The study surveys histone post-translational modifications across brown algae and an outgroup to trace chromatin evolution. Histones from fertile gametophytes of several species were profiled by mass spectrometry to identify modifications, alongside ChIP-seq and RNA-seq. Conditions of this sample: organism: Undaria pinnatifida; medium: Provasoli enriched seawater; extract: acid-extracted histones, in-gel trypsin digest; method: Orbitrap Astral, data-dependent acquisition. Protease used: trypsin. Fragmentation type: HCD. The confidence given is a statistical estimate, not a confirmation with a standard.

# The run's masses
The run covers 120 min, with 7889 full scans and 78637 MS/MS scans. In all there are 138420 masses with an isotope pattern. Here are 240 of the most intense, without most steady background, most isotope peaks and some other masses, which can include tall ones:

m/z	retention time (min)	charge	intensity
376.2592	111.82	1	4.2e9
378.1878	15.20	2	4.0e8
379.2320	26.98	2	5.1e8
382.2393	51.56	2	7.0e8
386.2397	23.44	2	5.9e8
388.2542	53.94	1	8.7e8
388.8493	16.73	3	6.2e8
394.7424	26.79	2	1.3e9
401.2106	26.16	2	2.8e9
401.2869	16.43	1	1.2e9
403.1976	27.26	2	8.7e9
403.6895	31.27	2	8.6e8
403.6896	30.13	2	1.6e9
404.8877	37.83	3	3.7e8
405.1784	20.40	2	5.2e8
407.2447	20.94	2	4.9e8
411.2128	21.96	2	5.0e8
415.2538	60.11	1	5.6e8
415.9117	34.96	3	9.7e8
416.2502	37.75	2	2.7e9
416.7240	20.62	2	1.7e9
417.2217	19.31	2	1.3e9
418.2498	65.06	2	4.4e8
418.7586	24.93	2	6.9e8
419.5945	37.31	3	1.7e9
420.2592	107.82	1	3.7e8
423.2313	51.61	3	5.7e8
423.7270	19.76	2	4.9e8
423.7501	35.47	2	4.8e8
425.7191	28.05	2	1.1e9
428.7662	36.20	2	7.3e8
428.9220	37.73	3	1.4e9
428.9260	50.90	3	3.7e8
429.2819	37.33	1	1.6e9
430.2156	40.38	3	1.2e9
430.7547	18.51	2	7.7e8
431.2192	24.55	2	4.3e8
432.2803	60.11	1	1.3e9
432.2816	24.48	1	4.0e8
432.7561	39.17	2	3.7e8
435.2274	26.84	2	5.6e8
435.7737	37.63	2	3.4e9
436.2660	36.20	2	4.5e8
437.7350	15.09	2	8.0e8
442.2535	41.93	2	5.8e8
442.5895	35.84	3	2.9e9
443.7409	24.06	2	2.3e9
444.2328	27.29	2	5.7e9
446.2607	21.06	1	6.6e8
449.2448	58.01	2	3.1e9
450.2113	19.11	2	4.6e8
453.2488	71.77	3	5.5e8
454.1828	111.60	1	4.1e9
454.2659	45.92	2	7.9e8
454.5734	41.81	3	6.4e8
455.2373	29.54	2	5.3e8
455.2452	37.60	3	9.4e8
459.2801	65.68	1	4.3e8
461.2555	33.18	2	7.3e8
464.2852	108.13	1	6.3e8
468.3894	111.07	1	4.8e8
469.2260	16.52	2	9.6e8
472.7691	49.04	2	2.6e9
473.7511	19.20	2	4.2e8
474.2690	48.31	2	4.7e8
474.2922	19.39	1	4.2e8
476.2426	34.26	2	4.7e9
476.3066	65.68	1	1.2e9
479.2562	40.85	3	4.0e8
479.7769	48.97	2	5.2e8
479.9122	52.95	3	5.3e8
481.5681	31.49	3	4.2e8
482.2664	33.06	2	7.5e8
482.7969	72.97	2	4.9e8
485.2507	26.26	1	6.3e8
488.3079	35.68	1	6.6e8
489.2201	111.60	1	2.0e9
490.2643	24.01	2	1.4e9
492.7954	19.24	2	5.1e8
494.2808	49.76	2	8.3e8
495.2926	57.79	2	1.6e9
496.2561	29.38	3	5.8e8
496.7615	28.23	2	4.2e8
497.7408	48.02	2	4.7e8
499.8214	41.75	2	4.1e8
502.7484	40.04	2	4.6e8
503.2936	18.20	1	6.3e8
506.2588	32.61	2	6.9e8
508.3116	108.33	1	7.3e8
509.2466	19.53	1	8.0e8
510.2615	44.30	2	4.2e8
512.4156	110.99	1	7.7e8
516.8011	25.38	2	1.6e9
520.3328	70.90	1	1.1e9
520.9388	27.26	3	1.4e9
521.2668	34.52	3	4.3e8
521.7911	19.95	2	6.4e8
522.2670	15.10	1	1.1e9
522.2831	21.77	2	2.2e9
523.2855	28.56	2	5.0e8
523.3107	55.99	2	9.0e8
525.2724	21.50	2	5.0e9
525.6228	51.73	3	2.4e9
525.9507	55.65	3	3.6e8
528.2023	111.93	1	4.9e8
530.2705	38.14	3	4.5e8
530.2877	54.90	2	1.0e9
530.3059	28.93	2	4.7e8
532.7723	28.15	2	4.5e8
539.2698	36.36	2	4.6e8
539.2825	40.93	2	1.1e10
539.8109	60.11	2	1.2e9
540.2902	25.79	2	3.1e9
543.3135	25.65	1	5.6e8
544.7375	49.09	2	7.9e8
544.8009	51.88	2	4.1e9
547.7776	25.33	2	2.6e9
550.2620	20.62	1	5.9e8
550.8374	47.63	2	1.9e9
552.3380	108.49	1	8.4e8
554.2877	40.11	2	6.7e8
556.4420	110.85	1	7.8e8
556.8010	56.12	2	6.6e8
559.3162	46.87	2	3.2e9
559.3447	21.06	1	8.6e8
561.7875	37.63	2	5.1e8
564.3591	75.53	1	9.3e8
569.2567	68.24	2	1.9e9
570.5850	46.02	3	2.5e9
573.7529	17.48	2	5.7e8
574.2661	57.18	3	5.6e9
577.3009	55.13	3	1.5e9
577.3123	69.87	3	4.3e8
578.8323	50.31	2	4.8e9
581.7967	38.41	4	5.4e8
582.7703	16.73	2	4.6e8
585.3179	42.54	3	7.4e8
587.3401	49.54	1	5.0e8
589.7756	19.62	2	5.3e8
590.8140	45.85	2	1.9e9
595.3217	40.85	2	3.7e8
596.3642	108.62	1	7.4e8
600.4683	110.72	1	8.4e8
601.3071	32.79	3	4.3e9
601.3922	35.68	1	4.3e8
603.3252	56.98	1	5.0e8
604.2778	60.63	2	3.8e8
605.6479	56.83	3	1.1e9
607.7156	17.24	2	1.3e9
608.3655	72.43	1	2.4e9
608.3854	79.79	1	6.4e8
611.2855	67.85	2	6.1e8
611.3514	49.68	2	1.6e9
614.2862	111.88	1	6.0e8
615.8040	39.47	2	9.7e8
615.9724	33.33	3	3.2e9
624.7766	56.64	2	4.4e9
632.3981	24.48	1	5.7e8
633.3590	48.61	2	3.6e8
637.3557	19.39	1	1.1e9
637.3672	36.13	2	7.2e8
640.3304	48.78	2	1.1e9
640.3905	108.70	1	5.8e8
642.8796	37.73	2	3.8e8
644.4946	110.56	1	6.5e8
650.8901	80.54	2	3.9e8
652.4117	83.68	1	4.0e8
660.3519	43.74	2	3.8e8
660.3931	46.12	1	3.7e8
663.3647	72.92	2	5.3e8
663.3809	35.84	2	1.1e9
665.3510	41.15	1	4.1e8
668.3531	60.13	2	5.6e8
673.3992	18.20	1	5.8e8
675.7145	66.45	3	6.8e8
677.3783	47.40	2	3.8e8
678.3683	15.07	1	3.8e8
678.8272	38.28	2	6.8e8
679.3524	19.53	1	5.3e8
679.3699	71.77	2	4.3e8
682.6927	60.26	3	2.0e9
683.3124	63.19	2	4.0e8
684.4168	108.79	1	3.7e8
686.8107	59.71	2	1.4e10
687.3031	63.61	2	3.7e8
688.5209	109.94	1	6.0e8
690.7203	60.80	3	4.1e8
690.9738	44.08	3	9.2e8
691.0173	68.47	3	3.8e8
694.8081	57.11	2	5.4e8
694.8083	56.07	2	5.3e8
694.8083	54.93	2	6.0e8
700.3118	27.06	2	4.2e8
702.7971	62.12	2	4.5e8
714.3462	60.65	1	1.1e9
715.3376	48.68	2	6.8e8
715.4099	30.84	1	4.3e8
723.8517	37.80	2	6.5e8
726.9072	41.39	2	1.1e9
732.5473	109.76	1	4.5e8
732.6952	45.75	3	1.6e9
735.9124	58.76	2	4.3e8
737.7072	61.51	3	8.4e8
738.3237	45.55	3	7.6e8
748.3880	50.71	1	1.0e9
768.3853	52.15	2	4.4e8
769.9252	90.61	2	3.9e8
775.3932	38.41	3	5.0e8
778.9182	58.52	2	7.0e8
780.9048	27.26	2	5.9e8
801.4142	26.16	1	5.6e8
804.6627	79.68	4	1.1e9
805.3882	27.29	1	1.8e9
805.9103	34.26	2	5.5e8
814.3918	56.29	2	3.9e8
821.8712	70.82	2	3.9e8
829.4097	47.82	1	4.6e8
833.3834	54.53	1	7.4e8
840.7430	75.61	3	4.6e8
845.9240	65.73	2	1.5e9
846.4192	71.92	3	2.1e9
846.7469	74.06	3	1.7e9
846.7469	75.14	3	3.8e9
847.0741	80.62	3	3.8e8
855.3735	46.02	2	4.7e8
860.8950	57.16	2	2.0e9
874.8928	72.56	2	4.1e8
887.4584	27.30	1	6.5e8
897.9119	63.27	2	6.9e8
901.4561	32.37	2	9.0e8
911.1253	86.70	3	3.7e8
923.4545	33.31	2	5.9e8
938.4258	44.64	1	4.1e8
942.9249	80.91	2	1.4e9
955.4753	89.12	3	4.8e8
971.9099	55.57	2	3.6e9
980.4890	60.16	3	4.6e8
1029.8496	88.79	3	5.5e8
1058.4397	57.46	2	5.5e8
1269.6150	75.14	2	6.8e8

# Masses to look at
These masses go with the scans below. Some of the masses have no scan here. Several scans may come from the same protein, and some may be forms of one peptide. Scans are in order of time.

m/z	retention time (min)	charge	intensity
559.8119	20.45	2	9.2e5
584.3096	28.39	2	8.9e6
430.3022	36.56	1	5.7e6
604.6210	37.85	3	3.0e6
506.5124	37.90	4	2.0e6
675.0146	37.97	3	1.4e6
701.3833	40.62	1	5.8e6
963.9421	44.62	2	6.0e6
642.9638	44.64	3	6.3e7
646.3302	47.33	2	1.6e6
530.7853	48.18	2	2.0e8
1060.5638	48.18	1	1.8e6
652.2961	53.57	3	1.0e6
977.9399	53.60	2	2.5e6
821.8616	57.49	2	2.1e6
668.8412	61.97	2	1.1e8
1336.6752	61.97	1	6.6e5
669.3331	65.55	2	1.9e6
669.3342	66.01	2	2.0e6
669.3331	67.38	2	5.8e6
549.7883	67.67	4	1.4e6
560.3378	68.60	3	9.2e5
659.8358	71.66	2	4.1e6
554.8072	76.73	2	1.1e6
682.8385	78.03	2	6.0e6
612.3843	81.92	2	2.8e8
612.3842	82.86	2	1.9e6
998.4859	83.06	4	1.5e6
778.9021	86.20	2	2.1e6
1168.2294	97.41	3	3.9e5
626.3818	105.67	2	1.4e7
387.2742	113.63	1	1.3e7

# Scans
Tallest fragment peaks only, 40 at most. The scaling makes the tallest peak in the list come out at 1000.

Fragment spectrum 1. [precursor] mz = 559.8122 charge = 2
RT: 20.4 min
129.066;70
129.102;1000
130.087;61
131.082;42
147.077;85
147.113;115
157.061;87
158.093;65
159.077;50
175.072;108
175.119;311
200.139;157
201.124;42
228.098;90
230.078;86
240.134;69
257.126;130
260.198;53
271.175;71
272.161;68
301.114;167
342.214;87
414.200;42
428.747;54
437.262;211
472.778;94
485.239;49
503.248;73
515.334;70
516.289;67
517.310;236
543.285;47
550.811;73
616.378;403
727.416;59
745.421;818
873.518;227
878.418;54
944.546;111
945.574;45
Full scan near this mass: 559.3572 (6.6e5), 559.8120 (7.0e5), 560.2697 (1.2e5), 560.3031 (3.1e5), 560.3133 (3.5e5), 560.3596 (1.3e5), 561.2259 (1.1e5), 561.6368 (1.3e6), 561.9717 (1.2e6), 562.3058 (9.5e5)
Peaks accounted for: y1 +R 175.119, y4 +TQL 517.310, y5 +V 616.378, y6 +E 745.421, y7 +K 873.518, y7++ 437.262, y8 +A 944.546, y8++ 472.778, y9++ +S 516.289, b2 +SS 175.072, b5 +AKE 503.248, y1-NH3 158.093, y2-NH3 271.175, y6-H2O 727.416, y7-NH3++ 428.747, b2-H2O 157.061, b3-H2O 228.098, b5-H2O 485.239, a2 147.077, parent-H2O++ 550.811, SA-CO internal 131.082, SA internal 159.077, AK internal 200.139, VT internal 201.124
Best match: SSAKEVTQLR
Confidence: high

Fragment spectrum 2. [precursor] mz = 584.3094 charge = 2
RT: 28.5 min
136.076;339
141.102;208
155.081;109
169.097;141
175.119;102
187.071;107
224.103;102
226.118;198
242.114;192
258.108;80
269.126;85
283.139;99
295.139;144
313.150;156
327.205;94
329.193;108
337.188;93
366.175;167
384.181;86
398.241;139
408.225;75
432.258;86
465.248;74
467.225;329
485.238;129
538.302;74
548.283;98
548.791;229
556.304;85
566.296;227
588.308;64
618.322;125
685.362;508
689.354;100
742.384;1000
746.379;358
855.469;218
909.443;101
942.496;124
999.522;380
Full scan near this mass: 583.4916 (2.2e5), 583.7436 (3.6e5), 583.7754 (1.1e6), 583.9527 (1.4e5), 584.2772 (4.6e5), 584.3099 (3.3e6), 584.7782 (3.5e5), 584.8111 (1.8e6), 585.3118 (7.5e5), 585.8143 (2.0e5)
Peaks accounted for: y1 +R 175.119, y3 +PG 329.193, y6 +GTT 588.308, y7 +P 685.362, y8 +G 742.384, y9 +I 855.469, y10 +S 942.496, y11 +G 999.522, y12++ +P 548.791, b2 +AP 169.097, b3 +G 226.118, b4 +S 313.150, b4-H2O 295.139, b5-H2O 408.225, b6-H2O 465.248, a2 141.102, PG internal 155.081, PGS-H2O internal 224.103, PGS internal 242.114
Best match: APGSIGPGTTPGR
Confidence: high

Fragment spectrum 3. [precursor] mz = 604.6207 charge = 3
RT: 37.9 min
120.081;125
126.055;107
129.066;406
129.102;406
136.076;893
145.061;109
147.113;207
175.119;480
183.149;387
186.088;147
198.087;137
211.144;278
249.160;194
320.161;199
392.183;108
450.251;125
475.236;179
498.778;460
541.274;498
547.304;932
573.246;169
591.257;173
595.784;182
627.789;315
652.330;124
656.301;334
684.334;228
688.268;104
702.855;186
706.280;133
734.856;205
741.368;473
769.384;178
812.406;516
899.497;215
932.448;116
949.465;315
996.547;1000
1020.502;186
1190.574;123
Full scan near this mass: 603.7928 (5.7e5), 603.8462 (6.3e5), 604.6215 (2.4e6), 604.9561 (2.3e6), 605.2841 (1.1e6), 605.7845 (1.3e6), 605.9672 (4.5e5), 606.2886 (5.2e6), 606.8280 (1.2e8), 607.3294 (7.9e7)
Peaks accounted for: y1 +R 175.119, y4 +FAG 450.251, y7 +GAY 741.368, y8 +A 812.406, y9 +H 949.465, y9++ 475.236, y10 +A 1020.502, y12++ +SM(+15.99) 627.789, y14++ +TL 734.856, b2 +GA 129.066, b3 +G 186.088, y12-CH4SO 1190.574, y14-CH4SO++ 702.855, GS internal 145.061, immonium F 120.081, immonium Y 136.076
Best match: GAGSATLSM(+15.99)AHAGAYFAGR
Confidence: high

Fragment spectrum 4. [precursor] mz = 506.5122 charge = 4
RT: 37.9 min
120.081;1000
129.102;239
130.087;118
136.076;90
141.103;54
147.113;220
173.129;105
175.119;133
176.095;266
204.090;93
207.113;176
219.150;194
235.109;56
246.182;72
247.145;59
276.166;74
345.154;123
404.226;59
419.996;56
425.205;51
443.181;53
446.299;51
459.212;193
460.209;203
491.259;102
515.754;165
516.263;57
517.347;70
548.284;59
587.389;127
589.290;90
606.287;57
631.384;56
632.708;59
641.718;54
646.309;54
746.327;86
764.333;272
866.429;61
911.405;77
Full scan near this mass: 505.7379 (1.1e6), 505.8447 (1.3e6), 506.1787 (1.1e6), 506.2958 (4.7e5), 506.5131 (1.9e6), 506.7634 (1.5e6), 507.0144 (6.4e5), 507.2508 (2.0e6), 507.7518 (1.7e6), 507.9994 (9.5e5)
Peaks accounted for: y1 +K 147.113, y2 +V 246.182, y4 +SI 446.299, y6 +NA 631.384, b8++ 459.212, b9++ +L 515.754, b10++ +F 589.290, b11++ +N 646.309, y1-H2O 129.102, y1-NH3 130.087, immonium F 120.081
Best match: KPGM(+15.99)TRDDLFNTNASIVK
Confidence: fairly high

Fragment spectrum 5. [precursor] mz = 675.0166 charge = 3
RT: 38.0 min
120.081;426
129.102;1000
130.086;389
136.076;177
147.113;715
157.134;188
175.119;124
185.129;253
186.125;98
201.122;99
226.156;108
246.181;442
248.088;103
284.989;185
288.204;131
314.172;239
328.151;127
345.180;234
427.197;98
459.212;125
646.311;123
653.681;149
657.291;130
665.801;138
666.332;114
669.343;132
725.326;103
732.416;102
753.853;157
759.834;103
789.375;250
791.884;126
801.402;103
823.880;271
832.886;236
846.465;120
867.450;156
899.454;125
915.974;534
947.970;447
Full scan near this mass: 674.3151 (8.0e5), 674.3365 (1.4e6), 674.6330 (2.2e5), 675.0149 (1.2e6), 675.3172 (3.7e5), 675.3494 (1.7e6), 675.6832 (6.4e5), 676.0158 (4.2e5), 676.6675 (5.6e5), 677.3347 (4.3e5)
The same neutral mass as scan 4, at another charge and at about the same time. Recurring here: scan 4's b8++, b11++, y1 and y2.
Peaks accounted for: y1 +K 147.113, y2 +V 246.181, y7 732.416, y8 +N 846.465, y16++ 899.454, y17++ +P 947.970, b2 +KP 226.156, b8++ 459.212, b11++ +LFN 646.311, b13++ +TN 753.853, b14++ +A 789.375, b15++ +S 832.886, y1-H2O 129.102, y1-NH3 130.086, y16-CH4SO++ 867.450, y17-CH4SO++ 915.974, b15-H2O++ 823.880, parent-CH4SO+++ 653.681, parent-NH3+++ 669.343, SI internal 201.122, immonium F 120.081
Best match: KPGM(+15.99)TRDDLFNTNASIVK
Confidence: high

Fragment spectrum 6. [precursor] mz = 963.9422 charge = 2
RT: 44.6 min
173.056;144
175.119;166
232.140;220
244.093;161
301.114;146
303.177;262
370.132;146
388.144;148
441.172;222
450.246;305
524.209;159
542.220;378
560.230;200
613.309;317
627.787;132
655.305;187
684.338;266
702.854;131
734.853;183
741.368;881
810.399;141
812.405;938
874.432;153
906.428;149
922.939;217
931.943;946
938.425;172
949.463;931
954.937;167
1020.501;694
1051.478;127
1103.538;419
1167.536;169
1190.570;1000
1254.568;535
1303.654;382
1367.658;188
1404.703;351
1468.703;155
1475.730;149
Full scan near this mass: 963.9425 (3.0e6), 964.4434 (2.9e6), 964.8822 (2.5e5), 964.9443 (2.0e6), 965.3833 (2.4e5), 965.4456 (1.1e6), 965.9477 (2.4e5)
Relative to scan 3, this peptide measures about 115.03 Da heavier. Recurring here: scan 3's y1, y4, y7, y8, y9, y10, y12++ and y14++. Moved by the same mass: that scan's b2 to 244.093 (b3 here), b3 to 301.114 (b4 here).
Peaks accounted for: y1 +R 175.119, y2 +G 232.140, y3 +A 303.177, y4 +F 450.246, y5 +Y 613.309, y7 +GA 741.368, y8 +A 812.405, y9 +H 949.463, y10 +A 1020.501, y11 +M(+15.99) 1167.536, y12 +S 1254.568, y12++ 627.787, y13 +L 1367.658, y14 +T 1468.703, y14++ 734.853, y19++ 906.428, b2 +DG 173.056, b3 +A 244.093, b4 +G 301.114, b5 +S 388.144, b7 +AT 560.230, y11-CH4SO 1103.538, y12-CH4SO 1190.570, y13-CH4SO 1303.654, y14-CH4SO 1404.703, y14-CH4SO++ 702.854, y15-CH4SO 1475.730, y19-CH4SO++ 874.432, b5-H2O 370.132, b6-H2O 441.172, b7-H2O 542.220, b8-H2O 655.305, b12-CH4SO 1051.478, parent-CH4SO++ 931.943, parent-H2O++ 954.937
Best match: DGAGSATLSM(+15.99)AHAGAYFAGR
Confidence: high

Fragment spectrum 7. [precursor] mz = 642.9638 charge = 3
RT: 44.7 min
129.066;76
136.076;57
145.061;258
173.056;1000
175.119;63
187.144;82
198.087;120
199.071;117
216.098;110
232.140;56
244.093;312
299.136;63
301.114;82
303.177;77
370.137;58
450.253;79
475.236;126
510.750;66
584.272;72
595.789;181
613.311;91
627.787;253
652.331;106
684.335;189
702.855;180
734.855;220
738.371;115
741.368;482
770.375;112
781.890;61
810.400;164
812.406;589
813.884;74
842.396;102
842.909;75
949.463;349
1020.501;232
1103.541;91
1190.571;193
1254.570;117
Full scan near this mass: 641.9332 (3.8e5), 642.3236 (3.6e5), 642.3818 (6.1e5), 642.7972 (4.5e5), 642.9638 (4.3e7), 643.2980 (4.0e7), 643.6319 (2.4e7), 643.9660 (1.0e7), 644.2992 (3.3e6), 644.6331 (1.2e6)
The same neutral mass as scan 6, at another charge and at about the same time. Recurring here: that scan's y5, y7, y8, y9, y10, y12, y12++ and y14++.
Peaks accounted for: y1 +R 175.119, y2 +G 232.140, y3 +A 303.177, y5 +YF 613.311, y7 +GA 741.368, y8 +A 812.406, y9 +H 949.463, y9++ 475.236, y10 +A 1020.501, y10++ 510.750, y11++ +M(+15.99) 584.272, y12 +S 1254.570, y12++ 627.787, y14++ +TL 734.855, y15++ +A 770.375, y16++ +S 813.884, y17++ +G 842.396, b2 +DG 173.056, b3 +A 244.093, b4 +G 301.114, y11-CH4SO 1103.541, y12-CH4SO 1190.571, y12-CH4SO++ 595.789, y14-CH4SO++ 702.855, y15-CH4SO++ 738.371, y16-CH4SO++ 781.890, y17-CH4SO++ 810.400, b5-H2O 370.137, a2 145.061, a3 216.098, GA internal 129.066, immonium Y 136.076
Best match: DGAGSATLSM(+15.99)AHAGAYFAGR
Confidence: high

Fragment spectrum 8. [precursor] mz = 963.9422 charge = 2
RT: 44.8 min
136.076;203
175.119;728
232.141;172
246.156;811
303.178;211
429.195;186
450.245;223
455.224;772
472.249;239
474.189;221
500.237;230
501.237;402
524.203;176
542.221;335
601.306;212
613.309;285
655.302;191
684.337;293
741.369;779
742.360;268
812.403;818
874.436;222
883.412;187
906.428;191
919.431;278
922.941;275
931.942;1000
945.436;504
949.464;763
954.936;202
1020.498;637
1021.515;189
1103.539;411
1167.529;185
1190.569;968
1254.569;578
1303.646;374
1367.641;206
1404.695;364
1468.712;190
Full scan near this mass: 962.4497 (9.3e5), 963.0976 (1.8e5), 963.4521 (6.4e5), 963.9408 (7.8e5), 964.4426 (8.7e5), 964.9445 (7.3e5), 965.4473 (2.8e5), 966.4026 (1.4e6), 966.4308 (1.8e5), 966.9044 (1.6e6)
The same precursor as scan 6 and at about the same time. Recurring here: that scan's y8, y9, y10, y11, y12, y13, y14 and y19++.
Peaks accounted for: y1 +R 175.119, y2 +G 232.141, y3 +A 303.178, y4 +F 450.245, y5 +Y 613.309, y6 +A 684.337, y7 +G 741.369, y8 +A 812.403, y9 +H 949.464, y10 +A 1020.498, y11 +M(+15.99) 1167.529, y12 +S 1254.569, y13 +L 1367.641, y14 +T 1468.712, y19++ 906.428, y11-CH4SO 1103.539, y12-CH4SO 1190.569, y13-CH4SO 1303.646, y14-CH4SO 1404.695, b7-H2O 542.221, b8-H2O 655.302, parent-CH4SO++ 931.942, parent-H2O++ 954.936, immonium Y 136.076
Best match: DGAGSATLSM(+15.99)AHAGAYFAGR
Confidence: high

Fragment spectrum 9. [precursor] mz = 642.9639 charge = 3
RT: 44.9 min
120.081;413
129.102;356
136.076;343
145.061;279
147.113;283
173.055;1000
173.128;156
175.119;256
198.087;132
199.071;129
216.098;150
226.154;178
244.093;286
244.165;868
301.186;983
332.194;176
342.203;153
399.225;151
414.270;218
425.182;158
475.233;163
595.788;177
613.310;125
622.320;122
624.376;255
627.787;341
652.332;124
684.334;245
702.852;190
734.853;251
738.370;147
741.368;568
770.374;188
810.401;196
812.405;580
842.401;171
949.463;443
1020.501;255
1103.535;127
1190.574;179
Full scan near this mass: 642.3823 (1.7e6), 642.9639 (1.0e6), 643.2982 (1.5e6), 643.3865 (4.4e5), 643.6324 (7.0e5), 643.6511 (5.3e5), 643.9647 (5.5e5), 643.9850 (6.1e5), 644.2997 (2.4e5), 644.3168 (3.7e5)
The same neutral mass as scan 6, in a different charge state and at about the same time. Recurring here: that scan's y1, y5, y7, y8, y9, y10, y12++ and y14++.
Peaks accounted for: y1 +R 175.119, y5 613.310, y7 +GA 741.368, y8 +A 812.405, y9 +H 949.463, y9++ 475.233, y10 +A 1020.501, y12++ +SM(+15.99) 627.787, y14++ +TL 734.853, y15++ +A 770.374, y17++ +GS 842.401, b2 +DG 173.055, b3 +A 244.093, y11-CH4SO 1103.535, y12-CH4SO 1190.574, y12-CH4SO++ 595.788, y14-CH4SO++ 702.852, y15-CH4SO++ 738.370, y17-CH4SO++ 810.401, a2 145.061, a3 216.098, immonium F 120.081, immonium Y 136.076
Best match: DGAGSATLSM(+15.99)AHAGAYFAGR
Confidence: high

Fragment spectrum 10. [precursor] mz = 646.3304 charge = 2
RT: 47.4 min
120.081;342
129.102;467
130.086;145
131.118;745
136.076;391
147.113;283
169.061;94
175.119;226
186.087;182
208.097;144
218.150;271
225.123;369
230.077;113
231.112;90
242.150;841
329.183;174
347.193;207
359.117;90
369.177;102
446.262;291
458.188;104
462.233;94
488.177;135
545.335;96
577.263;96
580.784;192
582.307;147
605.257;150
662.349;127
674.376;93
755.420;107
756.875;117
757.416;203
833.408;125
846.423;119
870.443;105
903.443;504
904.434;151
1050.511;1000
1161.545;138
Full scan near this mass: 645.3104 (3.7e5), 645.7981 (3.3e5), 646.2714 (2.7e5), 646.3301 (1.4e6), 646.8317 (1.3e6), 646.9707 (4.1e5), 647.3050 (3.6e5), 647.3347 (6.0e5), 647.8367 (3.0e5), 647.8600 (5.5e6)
Peaks accounted for: y1 +K 147.113, y2 +A 218.150, y3 +Q(+0.98) 347.193, y4 +V 446.262, y5 +V 545.335, y6 +E 674.376, y8 +GD 846.423, y9 +G 903.443, y10 +F 1050.511, b2 +IQ 242.150, y1-H2O 129.102, y1-NH3 130.086, y3-H2O 329.183, y11-NH3 1161.545, y11-H2O++ 580.784, b2-NH3 225.123, GGD internal 230.077, GGDE internal 359.117, immonium F 120.081
Best match: IQFGGDEVVQ(+0.98)AK
Confidence: high

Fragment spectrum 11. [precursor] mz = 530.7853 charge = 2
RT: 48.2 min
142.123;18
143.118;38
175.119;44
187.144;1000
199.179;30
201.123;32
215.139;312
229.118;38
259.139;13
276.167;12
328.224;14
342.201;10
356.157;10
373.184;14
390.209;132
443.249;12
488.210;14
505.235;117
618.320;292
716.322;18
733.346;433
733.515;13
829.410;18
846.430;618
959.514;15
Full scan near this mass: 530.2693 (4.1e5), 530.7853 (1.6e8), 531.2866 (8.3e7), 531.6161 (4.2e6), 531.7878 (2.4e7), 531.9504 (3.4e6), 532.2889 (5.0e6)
Peaks accounted for: y1 +R 175.119, y2 +T 276.167, y3 +N 390.209, y4 +D 505.235, y5 +I 618.320, y6 +D 733.346, y7 +L 846.430, y8 +L 959.514, b2 +TL 215.139, b3 +L 328.224, b4 +D 443.249, y2-NH3 259.139, y3-NH3 373.184, y4-NH3 488.210, y6-NH3 716.322, y7-NH3 829.410, a2 187.144, LD-CO internal 201.123, LD internal 229.118, LLD internal 342.201
Best match: TLLDIDNTR
Confidence: high

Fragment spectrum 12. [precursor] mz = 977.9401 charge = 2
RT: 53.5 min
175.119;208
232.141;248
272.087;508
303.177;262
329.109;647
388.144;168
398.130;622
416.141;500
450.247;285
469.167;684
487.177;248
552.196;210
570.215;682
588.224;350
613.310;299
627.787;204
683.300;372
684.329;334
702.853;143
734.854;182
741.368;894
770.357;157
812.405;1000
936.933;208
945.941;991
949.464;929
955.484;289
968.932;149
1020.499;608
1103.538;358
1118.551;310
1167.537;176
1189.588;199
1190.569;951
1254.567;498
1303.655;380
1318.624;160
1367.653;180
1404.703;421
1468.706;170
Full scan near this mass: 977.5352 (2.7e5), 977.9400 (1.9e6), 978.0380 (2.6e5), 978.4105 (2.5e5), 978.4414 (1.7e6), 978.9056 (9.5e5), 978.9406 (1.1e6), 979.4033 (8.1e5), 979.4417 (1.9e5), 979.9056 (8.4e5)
Against scan 9, the neutral mass is about 28.00 Da heavier. Shared peaks include that scan's y1, y5, y7, y8, y9, y10, y12++ and y14++. Moved by the same mass: scan 9's b3 to 272.087.
Peaks accounted for: y1 +R 175.119, y2 +G 232.141, y3 +A 303.177, y4 +F 450.247, y5 +Y 613.310, y7 +GA 741.368, y8 +A 812.405, y9 +H 949.464, y10 +A 1020.499, y11 +M(+15.99) 1167.537, y12 +S 1254.567, y12++ 627.787, y13 +L 1367.653, y13++ 684.329, y14 +T 1468.706, y14++ 734.854, b3 +(+27.99)-DGA 272.087, b4 +G 329.109, b5 +S 416.141, b6 +A 487.177, b7 +T 588.224, y11-CH4SO 1103.538, y12-CH4SO 1190.569, y13-CH4SO 1303.655, y14-CH4SO 1404.703, y14-CH4SO++ 702.853, b5-H2O 398.130, b6-H2O 469.167, b7-H2O 570.215, b8-H2O 683.300, a5 388.144, parent-CH4SO++ 945.941, parent-H2O++ 968.932
Best match: (+27.99)-DGAGSATLSM(+15.99)AHAGAYFAGR
Confidence: fairly high

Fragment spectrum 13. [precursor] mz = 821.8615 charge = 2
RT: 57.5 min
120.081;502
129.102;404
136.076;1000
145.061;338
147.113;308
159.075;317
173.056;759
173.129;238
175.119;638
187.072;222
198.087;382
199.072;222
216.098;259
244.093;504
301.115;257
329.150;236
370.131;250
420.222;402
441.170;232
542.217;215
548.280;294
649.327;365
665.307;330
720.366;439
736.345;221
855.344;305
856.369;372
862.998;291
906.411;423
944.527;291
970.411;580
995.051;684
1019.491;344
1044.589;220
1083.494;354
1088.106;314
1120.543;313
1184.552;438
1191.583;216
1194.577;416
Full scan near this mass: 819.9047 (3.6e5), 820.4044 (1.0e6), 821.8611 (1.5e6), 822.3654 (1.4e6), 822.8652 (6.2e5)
Compared with scan 7, this peptide measures about 284.16 Da lighter. The peaks in common include that scan's b2, b3 and b4. Shifted by that mass: scan 7's y5 to 329.150 (y2 here), y9 to 665.307 (y6 here), y10 to 736.345 (y7 here), y12 to 970.411 (y9 here).
Peaks accounted for: y2 +YF 329.150, y6 665.307, y7 +A 736.345, y9 +SM(+15.99) 970.411, y10 +L 1083.494, y11 +T 1184.552, b2 +DG 173.056, b3 +A 244.093, b4 +G 301.115, y9-CH4SO 906.411, y10-CH4SO 1019.491, y11-CH4SO 1120.543, y12-CH4SO 1191.583, b6-H2O 441.170, b7-H2O 542.217, a2 145.061, a3 216.098, SA internal 159.075, immonium F 120.081, immonium Y 136.076
Best match: DGAGSATLSM(+15.99)AHAGAYF
Confidence: high

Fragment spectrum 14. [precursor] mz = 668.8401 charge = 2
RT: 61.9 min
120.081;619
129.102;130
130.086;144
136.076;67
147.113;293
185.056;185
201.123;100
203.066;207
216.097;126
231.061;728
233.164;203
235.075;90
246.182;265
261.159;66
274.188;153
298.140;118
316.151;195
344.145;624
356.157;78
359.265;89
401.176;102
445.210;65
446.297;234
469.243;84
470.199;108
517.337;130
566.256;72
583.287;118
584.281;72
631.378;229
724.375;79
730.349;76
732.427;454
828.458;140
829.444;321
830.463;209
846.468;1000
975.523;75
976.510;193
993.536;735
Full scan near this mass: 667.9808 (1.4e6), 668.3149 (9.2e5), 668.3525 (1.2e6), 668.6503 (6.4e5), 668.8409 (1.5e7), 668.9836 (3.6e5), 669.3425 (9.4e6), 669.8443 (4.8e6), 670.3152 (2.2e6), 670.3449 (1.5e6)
Against scan 4, this peptide measures about 686.35 Da lighter. Recurring here: that scan's y1, y2, y4 and y6.
Peaks accounted for: y1 +K 147.113, y2 +V 246.182, y3 +I 359.265, y4 +S 446.297, y5 +A 517.337, y6 +N 631.378, y7 +T 732.427, y8 +N 846.468, y9 +F 993.536, b2 +DD 231.061, b3 +L 344.145, y1-H2O 129.102, y1-NH3 130.086, y8-H2O 828.458, y8-NH3 829.444, y9-H2O 975.523, y9-NH3 976.510, a2 203.066, a3 316.151, SI internal 201.123, NT internal 216.097, LF-CO internal 233.164, LF internal 261.159, NTNA internal 401.176, immonium F 120.081
Best match: DDLFNTNASIVK
Confidence: high

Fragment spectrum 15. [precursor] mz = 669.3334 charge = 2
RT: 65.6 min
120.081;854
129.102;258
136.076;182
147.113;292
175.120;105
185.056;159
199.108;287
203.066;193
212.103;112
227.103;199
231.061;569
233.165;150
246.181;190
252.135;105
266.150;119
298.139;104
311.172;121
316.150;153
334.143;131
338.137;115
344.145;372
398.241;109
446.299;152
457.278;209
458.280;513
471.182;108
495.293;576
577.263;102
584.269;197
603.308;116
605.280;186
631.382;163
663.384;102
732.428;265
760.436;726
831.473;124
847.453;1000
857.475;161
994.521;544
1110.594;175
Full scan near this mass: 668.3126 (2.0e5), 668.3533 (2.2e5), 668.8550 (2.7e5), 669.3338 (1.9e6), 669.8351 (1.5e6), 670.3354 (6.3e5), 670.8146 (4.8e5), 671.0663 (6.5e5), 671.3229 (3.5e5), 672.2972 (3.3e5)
Compared with scan 14, this peptide measures about 0.99 Da heavier. Shared peaks include that scan's b2, b3, y1, y2, y4, y6 and y7. Shifted by that mass: scan 14's y8 to 847.453, y9 to 994.521.
Peaks accounted for: y1 +K 147.113, y2 +V 246.181, y4 +SI 446.299, y6 +NA 631.382, y7 +T 732.428, y8 +N(+0.98) 847.453, y9 +F 994.521, b2 +DD 231.061, b3 +L 344.145, y1-H2O 129.102, y11-NH3++ 603.308, a2 203.066, a3 316.150, immonium F 120.081
Best match: DDLFN(+0.98)TNASIVK
Confidence: high

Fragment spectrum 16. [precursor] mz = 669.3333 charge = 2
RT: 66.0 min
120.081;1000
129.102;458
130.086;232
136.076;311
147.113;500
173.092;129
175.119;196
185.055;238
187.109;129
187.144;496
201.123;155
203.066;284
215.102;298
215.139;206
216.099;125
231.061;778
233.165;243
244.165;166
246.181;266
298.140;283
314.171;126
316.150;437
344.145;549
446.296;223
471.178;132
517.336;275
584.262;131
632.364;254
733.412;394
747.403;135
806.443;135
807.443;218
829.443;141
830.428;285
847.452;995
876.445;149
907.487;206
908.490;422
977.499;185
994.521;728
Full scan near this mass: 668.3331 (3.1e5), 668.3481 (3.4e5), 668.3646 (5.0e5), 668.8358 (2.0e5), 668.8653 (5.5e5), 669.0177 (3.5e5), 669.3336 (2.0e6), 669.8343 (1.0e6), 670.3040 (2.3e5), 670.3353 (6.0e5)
Same precursor as scan 15 and at about the same time. A modification may sit on another residue here, which would move the fragments between the two sites. Shared peaks include scan 15's b2, b3, y1, y2, y4, y8 and y9.
Peaks accounted for: y1 +K 147.113, y2 +V 246.181, y4 +SI 446.296, y5 +A 517.336, y6 +N(+0.98) 632.364, y7 +T 733.412, y8 +N 847.452, y9 +F 994.521, b2 +DD 231.061, b3 +L 344.145, y1-H2O 129.102, y1-NH3 130.086, y8-H2O 829.443, y8-NH3 830.428, y9-NH3 977.499, a2 203.066, a3 316.150, SI internal 201.123, NT internal 216.099, immonium F 120.081
Best match: DDLFNTN(+0.98)ASIVK
Confidence: high

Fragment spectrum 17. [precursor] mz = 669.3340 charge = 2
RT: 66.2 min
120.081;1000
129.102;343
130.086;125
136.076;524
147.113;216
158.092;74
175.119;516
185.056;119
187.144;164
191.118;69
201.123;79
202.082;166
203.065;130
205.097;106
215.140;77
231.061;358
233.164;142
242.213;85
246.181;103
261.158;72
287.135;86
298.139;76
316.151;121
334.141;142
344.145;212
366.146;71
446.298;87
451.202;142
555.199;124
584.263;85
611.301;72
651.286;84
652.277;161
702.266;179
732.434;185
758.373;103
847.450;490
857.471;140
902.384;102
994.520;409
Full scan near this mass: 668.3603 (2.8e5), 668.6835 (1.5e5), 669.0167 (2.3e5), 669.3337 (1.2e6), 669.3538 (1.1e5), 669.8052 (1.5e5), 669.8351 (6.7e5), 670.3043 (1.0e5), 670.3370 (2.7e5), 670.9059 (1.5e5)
The same precursor as scan 15. The peaks in common include that scan's b2, b3, y1, y2, y4, y8 and y9.
Peaks accounted for: y1 +K 147.113, y2 +V 246.181, y4 +SI 446.298, y8 847.450, y9 +F 994.520, b2 +DD 231.061, b3 +L 344.145, y1-H2O 129.102, y1-NH3 130.086, a2 203.065, a3 316.151, SI internal 201.123, LF-CO internal 233.164, LF internal 261.158, TNA internal 287.135, immonium F 120.081
Best match: DDLFN(+0.98)TNASIVK
Confidence: fairly high

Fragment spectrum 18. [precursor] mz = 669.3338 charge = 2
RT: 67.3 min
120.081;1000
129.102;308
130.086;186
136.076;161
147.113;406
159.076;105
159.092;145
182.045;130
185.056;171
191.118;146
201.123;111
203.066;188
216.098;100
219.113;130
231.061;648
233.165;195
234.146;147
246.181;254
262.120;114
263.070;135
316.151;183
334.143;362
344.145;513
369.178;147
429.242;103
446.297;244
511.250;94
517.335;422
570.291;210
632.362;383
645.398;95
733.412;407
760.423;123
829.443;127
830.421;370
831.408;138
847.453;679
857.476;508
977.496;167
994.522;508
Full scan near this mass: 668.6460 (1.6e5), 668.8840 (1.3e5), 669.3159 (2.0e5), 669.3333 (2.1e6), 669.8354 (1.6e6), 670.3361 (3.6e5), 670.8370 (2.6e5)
The same precursor as scan 17. A modification may sit on another residue here, which would move the fragments between the two sites. Recurring here: scan 17's b2, b3, y1, y2, y4, y8 and y9.
Peaks accounted for: y1 +K 147.113, y2 +V 246.181, y4 +SI 446.297, y5 +A 517.335, y6 +N(+0.98) 632.362, y7 +T 733.412, y8 +N 847.453, y9 +F 994.522, b2 +DD 231.061, b3 +L 344.145, y1-H2O 129.102, y1-NH3 130.086, y8-H2O 829.443, y8-NH3 830.421, y9-NH3 977.496, a2 203.066, a3 316.151, AS internal 159.076, SI internal 201.123, NT internal 216.098, FN internal 262.120, immonium F 120.081
Best match: DDLFNTN(+0.98)ASIVK
Confidence: high

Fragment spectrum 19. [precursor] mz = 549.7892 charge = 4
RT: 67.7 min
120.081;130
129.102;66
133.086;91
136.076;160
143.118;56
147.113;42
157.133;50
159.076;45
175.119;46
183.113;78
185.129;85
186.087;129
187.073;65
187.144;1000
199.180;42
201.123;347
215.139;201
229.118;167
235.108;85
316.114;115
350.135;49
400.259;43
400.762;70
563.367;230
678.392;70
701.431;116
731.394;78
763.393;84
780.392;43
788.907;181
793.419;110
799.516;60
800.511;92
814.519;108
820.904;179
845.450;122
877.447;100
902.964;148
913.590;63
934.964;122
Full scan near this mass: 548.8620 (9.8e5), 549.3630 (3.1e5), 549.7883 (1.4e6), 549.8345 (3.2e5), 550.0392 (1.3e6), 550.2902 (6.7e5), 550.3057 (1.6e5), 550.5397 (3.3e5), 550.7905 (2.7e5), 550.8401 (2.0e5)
Peaks accounted for: y1 +K 147.113, y4 +FRI 563.367, y5 +D 678.392, y6 +D 793.419, y12++ 763.393, y13++ +D 820.904, y14++ +I 877.447, y15++ +D 934.964, b2 +TL 215.139, y1-H2O 129.102, y12-CH4SO++ 731.394, y13-CH4SO++ 788.907, y14-CH4SO++ 845.450, y15-CH4SO++ 902.964, a2 187.144, LD-CO internal 201.123, LD internal 229.118, immonium F 120.081
Best match: TLLDIDNTRM(+15.99)TLDDFRIK
Confidence: high

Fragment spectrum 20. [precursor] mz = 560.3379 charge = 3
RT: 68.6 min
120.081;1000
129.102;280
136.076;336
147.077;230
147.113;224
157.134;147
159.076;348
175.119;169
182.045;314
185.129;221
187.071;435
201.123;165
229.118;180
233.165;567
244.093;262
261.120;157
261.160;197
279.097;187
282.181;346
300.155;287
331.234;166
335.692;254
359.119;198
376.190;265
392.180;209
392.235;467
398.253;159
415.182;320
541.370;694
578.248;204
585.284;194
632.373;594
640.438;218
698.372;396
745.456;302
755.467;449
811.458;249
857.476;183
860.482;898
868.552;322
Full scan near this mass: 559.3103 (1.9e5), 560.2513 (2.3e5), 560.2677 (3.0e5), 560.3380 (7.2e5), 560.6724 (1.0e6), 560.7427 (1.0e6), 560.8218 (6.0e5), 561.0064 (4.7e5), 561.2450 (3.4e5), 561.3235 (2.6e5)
Peaks accounted for: y1 +K 147.113, y3 +AL 331.234, y5 +PL 541.370, y6 +V 640.438, y7 +D 755.467, y8 +I 868.552, b5 585.284, b6 +I 698.372, b7 +I 811.458, y1-H2O 129.102, a3 300.155, PLA internal 282.181
Best match: PTEKEIIIDVPLALK
Confidence: medium
Other candidates: PTEKEIILDVPLALK, very low
Mass alone cannot separate the I and L versions.

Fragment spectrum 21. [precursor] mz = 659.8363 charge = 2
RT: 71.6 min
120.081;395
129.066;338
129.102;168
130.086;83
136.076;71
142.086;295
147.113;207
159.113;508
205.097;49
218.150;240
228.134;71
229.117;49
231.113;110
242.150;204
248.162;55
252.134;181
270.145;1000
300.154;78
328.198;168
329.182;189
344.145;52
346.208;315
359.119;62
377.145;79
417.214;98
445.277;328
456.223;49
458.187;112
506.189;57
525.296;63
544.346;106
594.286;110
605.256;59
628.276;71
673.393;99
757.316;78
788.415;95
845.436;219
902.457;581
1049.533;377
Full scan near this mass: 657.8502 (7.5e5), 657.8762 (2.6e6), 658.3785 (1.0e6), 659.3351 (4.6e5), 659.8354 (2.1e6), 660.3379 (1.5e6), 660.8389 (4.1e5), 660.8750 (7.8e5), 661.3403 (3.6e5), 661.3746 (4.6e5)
Peaks accounted for: y1 +K 147.113, y2 +A 218.150, y3 +Q 346.208, y4 +V 445.277, y5 +V 544.346, y6 +E 673.393, y7 +D 788.415, y8 +G 845.436, y9 +G 902.457, y10 +F 1049.533, b1 +(+27.99)-I 142.086, b2 +Q 270.145, b3 +F 417.214, y1-H2O 129.102, y1-NH3 130.086, y3-H2O 328.198, y3-NH3 329.182, b2-H2O 252.134, b4-H2O 456.223, b6-H2O 628.276, b7-H2O 757.316, a2 242.150, FG internal 205.097, VQ internal 228.134, EV internal 229.117, DEV internal 344.145, GGDE internal 359.119, FGGD internal 377.145, immonium F 120.081
Best match: (+27.99)-IQFGGDEVVQAK
Confidence: fairly high

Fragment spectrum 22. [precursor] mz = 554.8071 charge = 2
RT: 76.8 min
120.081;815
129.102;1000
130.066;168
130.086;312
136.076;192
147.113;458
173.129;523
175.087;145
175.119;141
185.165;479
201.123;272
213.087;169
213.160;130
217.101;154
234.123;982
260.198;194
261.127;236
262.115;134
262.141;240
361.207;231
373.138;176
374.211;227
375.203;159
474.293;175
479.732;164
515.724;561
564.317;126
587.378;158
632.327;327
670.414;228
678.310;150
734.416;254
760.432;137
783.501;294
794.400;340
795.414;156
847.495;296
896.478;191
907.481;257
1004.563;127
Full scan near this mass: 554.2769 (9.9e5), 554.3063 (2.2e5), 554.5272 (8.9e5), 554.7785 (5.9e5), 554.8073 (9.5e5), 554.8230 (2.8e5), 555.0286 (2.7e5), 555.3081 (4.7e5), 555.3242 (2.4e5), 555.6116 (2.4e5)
Peaks accounted for: y1 +K 147.113, y2 +D 262.141, y3 +V 361.207, y4 +L 474.293, y5 +L 587.378, y6 +M(+15.99) 734.416, y7 +L 847.495, b2 +NF 262.115, b3 +L 375.203, y1-H2O 129.102, y1-NH3 130.086, y6-CH4SO 670.414, y7-CH4SO 783.501, a2 234.123, LM(+15.99)L internal 374.211, immonium F 120.081
Best match: NFLM(+15.99)LLVDK
Confidence: high

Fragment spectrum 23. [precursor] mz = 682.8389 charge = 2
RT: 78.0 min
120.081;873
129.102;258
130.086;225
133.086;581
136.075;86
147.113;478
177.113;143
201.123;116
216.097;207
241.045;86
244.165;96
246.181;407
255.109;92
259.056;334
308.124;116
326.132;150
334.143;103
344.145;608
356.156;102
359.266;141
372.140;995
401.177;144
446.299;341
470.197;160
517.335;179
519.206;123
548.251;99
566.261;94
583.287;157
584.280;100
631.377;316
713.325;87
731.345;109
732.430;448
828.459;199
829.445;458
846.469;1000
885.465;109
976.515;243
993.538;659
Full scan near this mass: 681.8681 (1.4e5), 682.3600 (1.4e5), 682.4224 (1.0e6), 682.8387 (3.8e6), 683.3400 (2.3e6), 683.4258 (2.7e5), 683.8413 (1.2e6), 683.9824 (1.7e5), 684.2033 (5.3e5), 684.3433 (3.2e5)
Against scan 14, the neutral mass is about 28.00 Da heavier. Recurring here: scan 14's y2, y3, y4, y5, y6, y7, y8 and y9. Shifted by that mass: that scan's b2 to 259.056, b3 to 372.140.
Peaks accounted for: y1 +K 147.113, y2 +V 246.181, y3 +I 359.266, y4 +S 446.299, y5 +A 517.335, y6 +N 631.377, y7 +T 732.430, y8 +N 846.469, y9 +F 993.538, b2 +(+27.99)-DD 259.056, b3 +L 372.140, b4 +F 519.206, y1-H2O 129.102, y1-NH3 130.086, y8-H2O 828.459, y8-NH3 829.445, y9-NH3 976.515, b2-H2O 241.045, a3 344.145, SI internal 201.123, NT internal 216.097, NTNA internal 401.177, immonium F 120.081
Best match: (+27.99)-DDLFNTNASIVK
Confidence: fairly high

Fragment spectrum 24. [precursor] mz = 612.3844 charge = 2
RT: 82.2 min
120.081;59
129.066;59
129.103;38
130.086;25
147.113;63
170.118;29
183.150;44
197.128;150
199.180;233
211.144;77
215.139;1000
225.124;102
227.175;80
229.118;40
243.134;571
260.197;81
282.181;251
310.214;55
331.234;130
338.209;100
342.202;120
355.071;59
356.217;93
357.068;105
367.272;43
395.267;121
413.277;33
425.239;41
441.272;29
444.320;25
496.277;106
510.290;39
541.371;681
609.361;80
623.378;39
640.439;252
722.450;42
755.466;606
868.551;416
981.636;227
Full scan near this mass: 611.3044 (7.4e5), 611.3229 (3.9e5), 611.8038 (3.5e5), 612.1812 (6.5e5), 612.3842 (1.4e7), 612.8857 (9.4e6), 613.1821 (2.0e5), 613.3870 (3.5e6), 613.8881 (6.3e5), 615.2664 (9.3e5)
Peaks accounted for: y1 +K 147.113, y2 +L 260.197, y3 +A 331.234, y4 +L 444.320, y5 +P 541.371, y6 +V 640.439, y7 +D 755.466, y8 +L 868.551, y9 +I 981.636, b2 +EI 243.134, b3 +I 356.217, y1-H2O 129.103, y1-NH3 130.086, b2-H2O 225.124, b3-H2O 338.209, a2 215.139, PL-CO internal 183.150, VP internal 197.128, II-CO internal 199.180, PL internal 211.144, II internal 227.175, LD internal 229.118, PLA internal 282.181, VPL internal 310.214, ILD internal 342.202, PLAL internal 395.267, LDVP internal 425.239, ILDV internal 441.272
Best match: EIILDVPLALK
Confidence: medium
Other candidates: EIIIDVPLALK, very low
Mass alone cannot separate the I and L versions.

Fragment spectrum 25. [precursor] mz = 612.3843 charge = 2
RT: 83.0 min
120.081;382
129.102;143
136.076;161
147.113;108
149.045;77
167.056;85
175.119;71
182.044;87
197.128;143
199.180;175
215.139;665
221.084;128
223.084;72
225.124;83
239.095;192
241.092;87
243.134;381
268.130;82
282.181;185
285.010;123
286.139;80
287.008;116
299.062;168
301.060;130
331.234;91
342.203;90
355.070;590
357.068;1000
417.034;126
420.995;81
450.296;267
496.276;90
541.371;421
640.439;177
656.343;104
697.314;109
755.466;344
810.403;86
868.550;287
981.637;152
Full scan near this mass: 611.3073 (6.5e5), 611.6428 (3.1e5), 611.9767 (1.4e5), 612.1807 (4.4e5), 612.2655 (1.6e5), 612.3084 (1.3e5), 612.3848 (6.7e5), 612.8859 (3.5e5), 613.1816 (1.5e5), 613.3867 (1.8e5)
Peaks accounted for: y1 +K 147.113, y3 +AL 331.234, y5 +PL 541.371, y6 +V 640.439, y7 +D 755.466, y8 +L 868.550, y9 +I 981.637, b2 +EI 243.134, y1-H2O 129.102, b2-H2O 225.124, a2 215.139, PLA internal 282.181, ILD internal 342.203
Best match: EIILDVPLALK
Confidence: medium
Other candidates: EIIIDVPLALK, very low
Mass alone cannot separate the I and L versions.

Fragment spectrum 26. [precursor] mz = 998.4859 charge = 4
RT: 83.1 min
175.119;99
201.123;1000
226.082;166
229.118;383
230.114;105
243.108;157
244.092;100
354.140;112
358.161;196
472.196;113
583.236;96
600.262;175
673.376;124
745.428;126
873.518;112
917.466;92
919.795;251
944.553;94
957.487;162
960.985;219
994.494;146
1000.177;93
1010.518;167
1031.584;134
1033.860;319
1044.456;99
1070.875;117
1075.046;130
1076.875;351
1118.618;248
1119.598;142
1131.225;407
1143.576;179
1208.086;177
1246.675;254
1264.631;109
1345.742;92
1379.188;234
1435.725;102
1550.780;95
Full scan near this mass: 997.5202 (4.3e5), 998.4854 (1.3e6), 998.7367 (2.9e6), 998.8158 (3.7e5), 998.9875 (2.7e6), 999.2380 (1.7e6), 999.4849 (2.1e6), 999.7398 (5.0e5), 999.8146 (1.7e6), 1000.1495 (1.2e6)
Against scan 1, the neutral mass is about 2872.30 Da heavier. Shared peaks include that scan's y1, y6, y7 and y8.
Peaks accounted for: y1 +R 175.119, y6 745.428, y7 +K 873.518, y8 +A 944.553, y9 +S 1031.584, y10 +S 1118.618, y11 +Q 1246.675, y12 +V 1345.742, y12++ 673.376, y17++ 917.466, y18++ +S 960.985, y19++ +V 1010.518, y20++ +E 1075.046, y21++ +H 1143.576, y22++ +E 1208.086, y23++ +I 1264.631, y25++ +TQ 1379.188, y25+++ 919.795, y26++ +I 1435.725, y26+++ 957.487, y27+++ +Q 1000.177, y28+++ +T 1033.860, y29+++ +E 1076.875, y30+++ +Y 1131.225, b2 +DI 229.118, b3 +E 358.161, b5 +NQ 600.262, b5-NH3 583.236, a2 201.123, EN-H2O internal 226.082, TQ internal 230.114, NQ internal 243.108, EN internal 244.092
Best match: DIENQYETQITQIEHEVSSSGQEVQSSAKEVTQLR
Confidence: high

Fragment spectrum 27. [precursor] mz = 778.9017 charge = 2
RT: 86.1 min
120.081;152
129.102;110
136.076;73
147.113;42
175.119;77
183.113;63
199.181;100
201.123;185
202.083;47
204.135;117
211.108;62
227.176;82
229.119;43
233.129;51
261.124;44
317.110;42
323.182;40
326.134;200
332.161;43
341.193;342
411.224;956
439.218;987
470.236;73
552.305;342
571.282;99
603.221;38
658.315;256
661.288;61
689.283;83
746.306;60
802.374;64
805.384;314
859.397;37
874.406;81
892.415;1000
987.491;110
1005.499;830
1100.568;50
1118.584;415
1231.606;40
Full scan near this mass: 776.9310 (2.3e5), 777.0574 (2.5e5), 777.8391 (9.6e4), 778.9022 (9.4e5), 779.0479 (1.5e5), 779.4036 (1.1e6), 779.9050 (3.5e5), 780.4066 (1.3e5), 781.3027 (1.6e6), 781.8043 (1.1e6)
Peaks accounted for: y1 +K 147.113, y2 +G 204.135, y3 +H 341.193, y4 +E 470.236, y5 +T 571.282, y6 +S 658.315, y7 +F 805.384, y8 +S 892.415, y9 +L 1005.499, y10 +L 1118.584, b2 +(-17.03)-QV 211.108, b3 +D 326.134, b4 +I 439.218, b5 +L 552.305, y1-H2O 129.102, y3-H2O 323.182, y8-H2O 874.406, y9-H2O 987.491, y10-H2O 1100.568, a2 183.113, a4 411.224, IL-CO internal 199.181, LS internal 201.123, IL internal 227.176, DI internal 229.119, immonium F 120.081
Best match: (-17.03)-QVDILLSFSTEHGK
Confidence: high

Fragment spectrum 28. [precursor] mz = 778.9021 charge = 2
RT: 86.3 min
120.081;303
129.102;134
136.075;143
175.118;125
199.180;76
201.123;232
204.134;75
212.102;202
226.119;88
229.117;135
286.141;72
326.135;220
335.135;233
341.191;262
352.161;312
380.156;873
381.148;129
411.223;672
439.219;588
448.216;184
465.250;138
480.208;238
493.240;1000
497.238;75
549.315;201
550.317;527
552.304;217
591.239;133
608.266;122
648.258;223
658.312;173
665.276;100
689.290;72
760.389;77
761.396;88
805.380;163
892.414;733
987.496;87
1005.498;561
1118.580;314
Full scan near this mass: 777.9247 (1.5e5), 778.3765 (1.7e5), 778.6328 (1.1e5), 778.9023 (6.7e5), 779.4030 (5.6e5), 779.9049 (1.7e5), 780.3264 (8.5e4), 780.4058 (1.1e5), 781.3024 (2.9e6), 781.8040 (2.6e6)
The same precursor as scan 27 and at about the same time. Shared peaks include scan 27's b5, y2, y3, y6, y7, y8, y9 and y10.
Peaks accounted for: y2 +GK 204.134, y3 +H 341.191, y6 +STE 658.312, y7 +F 805.380, y8 +S 892.414, y9 +L 1005.498, y10 +L 1118.580, b3 +(-17.03)-QVD 326.135, b4 +I 439.219, b5 +L 552.304, y1-H2O 129.102, y9-H2O 987.496, a4 411.223, immonium F 120.081
Best match: (-17.03)-QVDILLSFSTEHGK
Confidence: high

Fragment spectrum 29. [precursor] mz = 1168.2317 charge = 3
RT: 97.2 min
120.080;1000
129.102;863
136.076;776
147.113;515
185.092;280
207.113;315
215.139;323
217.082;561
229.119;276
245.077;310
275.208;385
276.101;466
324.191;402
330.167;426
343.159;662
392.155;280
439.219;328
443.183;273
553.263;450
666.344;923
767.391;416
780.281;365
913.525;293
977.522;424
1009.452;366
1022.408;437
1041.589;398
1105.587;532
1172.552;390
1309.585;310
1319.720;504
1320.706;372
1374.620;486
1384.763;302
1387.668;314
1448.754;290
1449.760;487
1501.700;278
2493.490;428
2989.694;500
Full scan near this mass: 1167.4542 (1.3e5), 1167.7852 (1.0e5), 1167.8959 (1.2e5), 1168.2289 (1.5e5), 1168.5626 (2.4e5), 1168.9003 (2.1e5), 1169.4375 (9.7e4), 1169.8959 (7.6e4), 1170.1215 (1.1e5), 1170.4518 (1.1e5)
Peaks accounted for: y1 +K 147.113, y2 +K 275.208, y8 977.522, y9 +Q 1105.587, y11 +TL 1319.720, y12 +E 1448.754, y1-H2O 129.102, y8-CH4SO 913.525, y9-CH4SO 1041.589, y12-CH4SO 1384.763, b3-NH3 324.191, b4-NH3 439.219, b5-NH3 553.263, b6-NH3 666.344, b7-NH3 767.391, LDN internal 343.159, immonium Y 136.076, y12 isotope 1449.760
Best match: QVLDNLTMEKSDLEM(+15.99)QYETLQEELM(+15.99)ALKK
Confidence: very low
Other candidates: QVLDNLTM(+15.99)EKSDLEMQYETLQEELM(+15.99)ALKK, very low
The peaks do not settle the modification site.

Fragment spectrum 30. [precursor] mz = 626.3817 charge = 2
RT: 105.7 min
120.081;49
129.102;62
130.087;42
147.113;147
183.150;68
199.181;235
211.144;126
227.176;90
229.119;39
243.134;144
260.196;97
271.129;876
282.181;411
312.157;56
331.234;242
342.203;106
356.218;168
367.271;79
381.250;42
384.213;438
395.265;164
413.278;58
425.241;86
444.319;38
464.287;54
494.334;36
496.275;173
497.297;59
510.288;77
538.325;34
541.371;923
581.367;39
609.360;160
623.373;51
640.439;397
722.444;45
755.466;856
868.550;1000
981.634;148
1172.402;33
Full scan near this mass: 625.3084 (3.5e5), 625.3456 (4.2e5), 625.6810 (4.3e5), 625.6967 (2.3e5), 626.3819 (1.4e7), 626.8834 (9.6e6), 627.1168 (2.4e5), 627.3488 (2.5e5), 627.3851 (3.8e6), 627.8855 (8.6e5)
Peaks accounted for: y1 +K 147.113, y2 +L 260.196, y3 +A 331.234, y4 +L 444.319, y5 +P 541.371, y6 +V 640.439, y7 +D 755.466, y8 +I 868.550, y9 +I 981.634, b2 +(+27.99)-EI 271.129, b3 +I 384.213, b4 +I 497.297, y1-H2O 129.102, y1-NH3 130.087, a2 243.134, a3 356.218, PL-CO internal 183.150, II-CO internal 199.181, PL internal 211.144, II internal 227.176, ID internal 229.119, PLA internal 282.181, DVP internal 312.157, IID internal 342.203, VPLA internal 381.250, PLAL internal 395.265, IDVP internal 425.241
Best match: (+27.99)-EIIIDVPLALK
Confidence: medium
Other candidates: (+27.99)-EIILDVPLALK, very low
Mass alone cannot separate the I and L versions.

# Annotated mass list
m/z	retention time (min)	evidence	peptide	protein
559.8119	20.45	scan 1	SSAKEVTQLR	KRT9 of Homo sapiens (or a close relative), a contaminant
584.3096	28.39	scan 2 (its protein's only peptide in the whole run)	APGSIGPGTTPGR	rpl3 (rests on one peptide)
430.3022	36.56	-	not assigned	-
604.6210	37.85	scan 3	GAGSATLSM(+15.99)AHAGAYFAGR	malate dehydrogenase
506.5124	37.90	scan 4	KPGM(+15.99)TRDDLFNTNASIVK	malate dehydrogenase
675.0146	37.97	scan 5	KPGM(+15.99)TRDDLFNTNASIVK	malate dehydrogenase
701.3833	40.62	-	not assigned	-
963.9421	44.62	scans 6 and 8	DGAGSATLSM(+15.99)AHAGAYFAGR	malate dehydrogenase
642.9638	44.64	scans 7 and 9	DGAGSATLSM(+15.99)AHAGAYFAGR	malate dehydrogenase
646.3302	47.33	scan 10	IQFGGDEVVQ(+0.98)AK	malate dehydrogenase
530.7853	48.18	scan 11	TLLDIDNTR	KRT9 of Homo sapiens (or a close relative), a contaminant
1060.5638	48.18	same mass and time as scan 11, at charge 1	TLLDIDNTR	KRT9 of Homo sapiens (or a close relative), a contaminant
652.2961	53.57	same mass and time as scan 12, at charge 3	(+27.99)-DGAGSATLSM(+15.99)AHAGAYFAGR	malate dehydrogenase
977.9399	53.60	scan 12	(+27.99)-DGAGSATLSM(+15.99)AHAGAYFAGR	malate dehydrogenase
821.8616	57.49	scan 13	DGAGSATLSM(+15.99)AHAGAYF	malate dehydrogenase
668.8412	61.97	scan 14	DDLFNTNASIVK	malate dehydrogenase
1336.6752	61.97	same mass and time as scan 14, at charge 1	DDLFNTNASIVK	malate dehydrogenase
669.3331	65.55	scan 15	DDLFN(+0.98)TNASIVK	malate dehydrogenase
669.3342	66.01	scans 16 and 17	DDLFNTN(+0.98)ASIVK	malate dehydrogenase
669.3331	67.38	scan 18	DDLFNTN(+0.98)ASIVK	malate dehydrogenase
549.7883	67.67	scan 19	TLLDIDNTRM(+15.99)TLDDFRIK	KRT9 of Homo sapiens (or a close relative), a contaminant
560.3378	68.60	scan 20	PTEKEIIIDVPLALK (I or L uncertain)	psaF
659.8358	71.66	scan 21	(+27.99)-IQFGGDEVVQAK	malate dehydrogenase
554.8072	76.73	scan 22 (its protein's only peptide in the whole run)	NFLM(+15.99)LLVDK	atpD (rests on one peptide)
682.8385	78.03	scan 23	(+27.99)-DDLFNTNASIVK	malate dehydrogenase
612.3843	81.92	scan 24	EIILDVPLALK (I or L uncertain)	psaF
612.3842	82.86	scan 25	EIILDVPLALK (I or L uncertain)	psaF
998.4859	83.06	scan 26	DIENQYETQITQIEHEVSSSGQEVQSSAKEVTQLR	KRT9 of Homo sapiens (or a close relative), a contaminant
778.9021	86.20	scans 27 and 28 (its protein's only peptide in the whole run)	(-17.03)-QVDILLSFSTEHGK	rps18 (rests on one peptide)
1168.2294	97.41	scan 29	QVLDNLTMEKSDLEM(+15.99)QYETLQEELM(+15.99)ALKK (only a guess)	KRT9 of Homo sapiens (or a close relative), a contaminant, if the peptide is right
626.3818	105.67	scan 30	(+27.99)-EIIIDVPLALK (I or L uncertain)	psaF
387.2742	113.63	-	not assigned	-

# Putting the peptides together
- Scans 1, 11, 19 and 26: 4 peptides of Keratin, type I cytoskeletal 9 (KRT9, P35527, Homo sapiens), a common contaminant. These scans cover residues 225-242 and 340-374 of its 623 residues. Scan 29 may belong here too.
- Scans 3, 4, 5, 6, 7, 8, 9, 10, 12, 13, 14, 15, 16, 17, 18, 21 and 23: 6 peptides of Malate dehydrogenase (malate dehydrogenase, A0A097IUL2, Undaria pinnatifida). These scans cover residues 118-135 and 242-273 of its 349 residues.
- Scans 20, 24, 25 and 30: 3 peptides of Photosystem I reaction center subunit III (psaF, A0A6B7IL34, Scytosiphon promiscuus). These scans cover residues 137-151 of its 184 residues.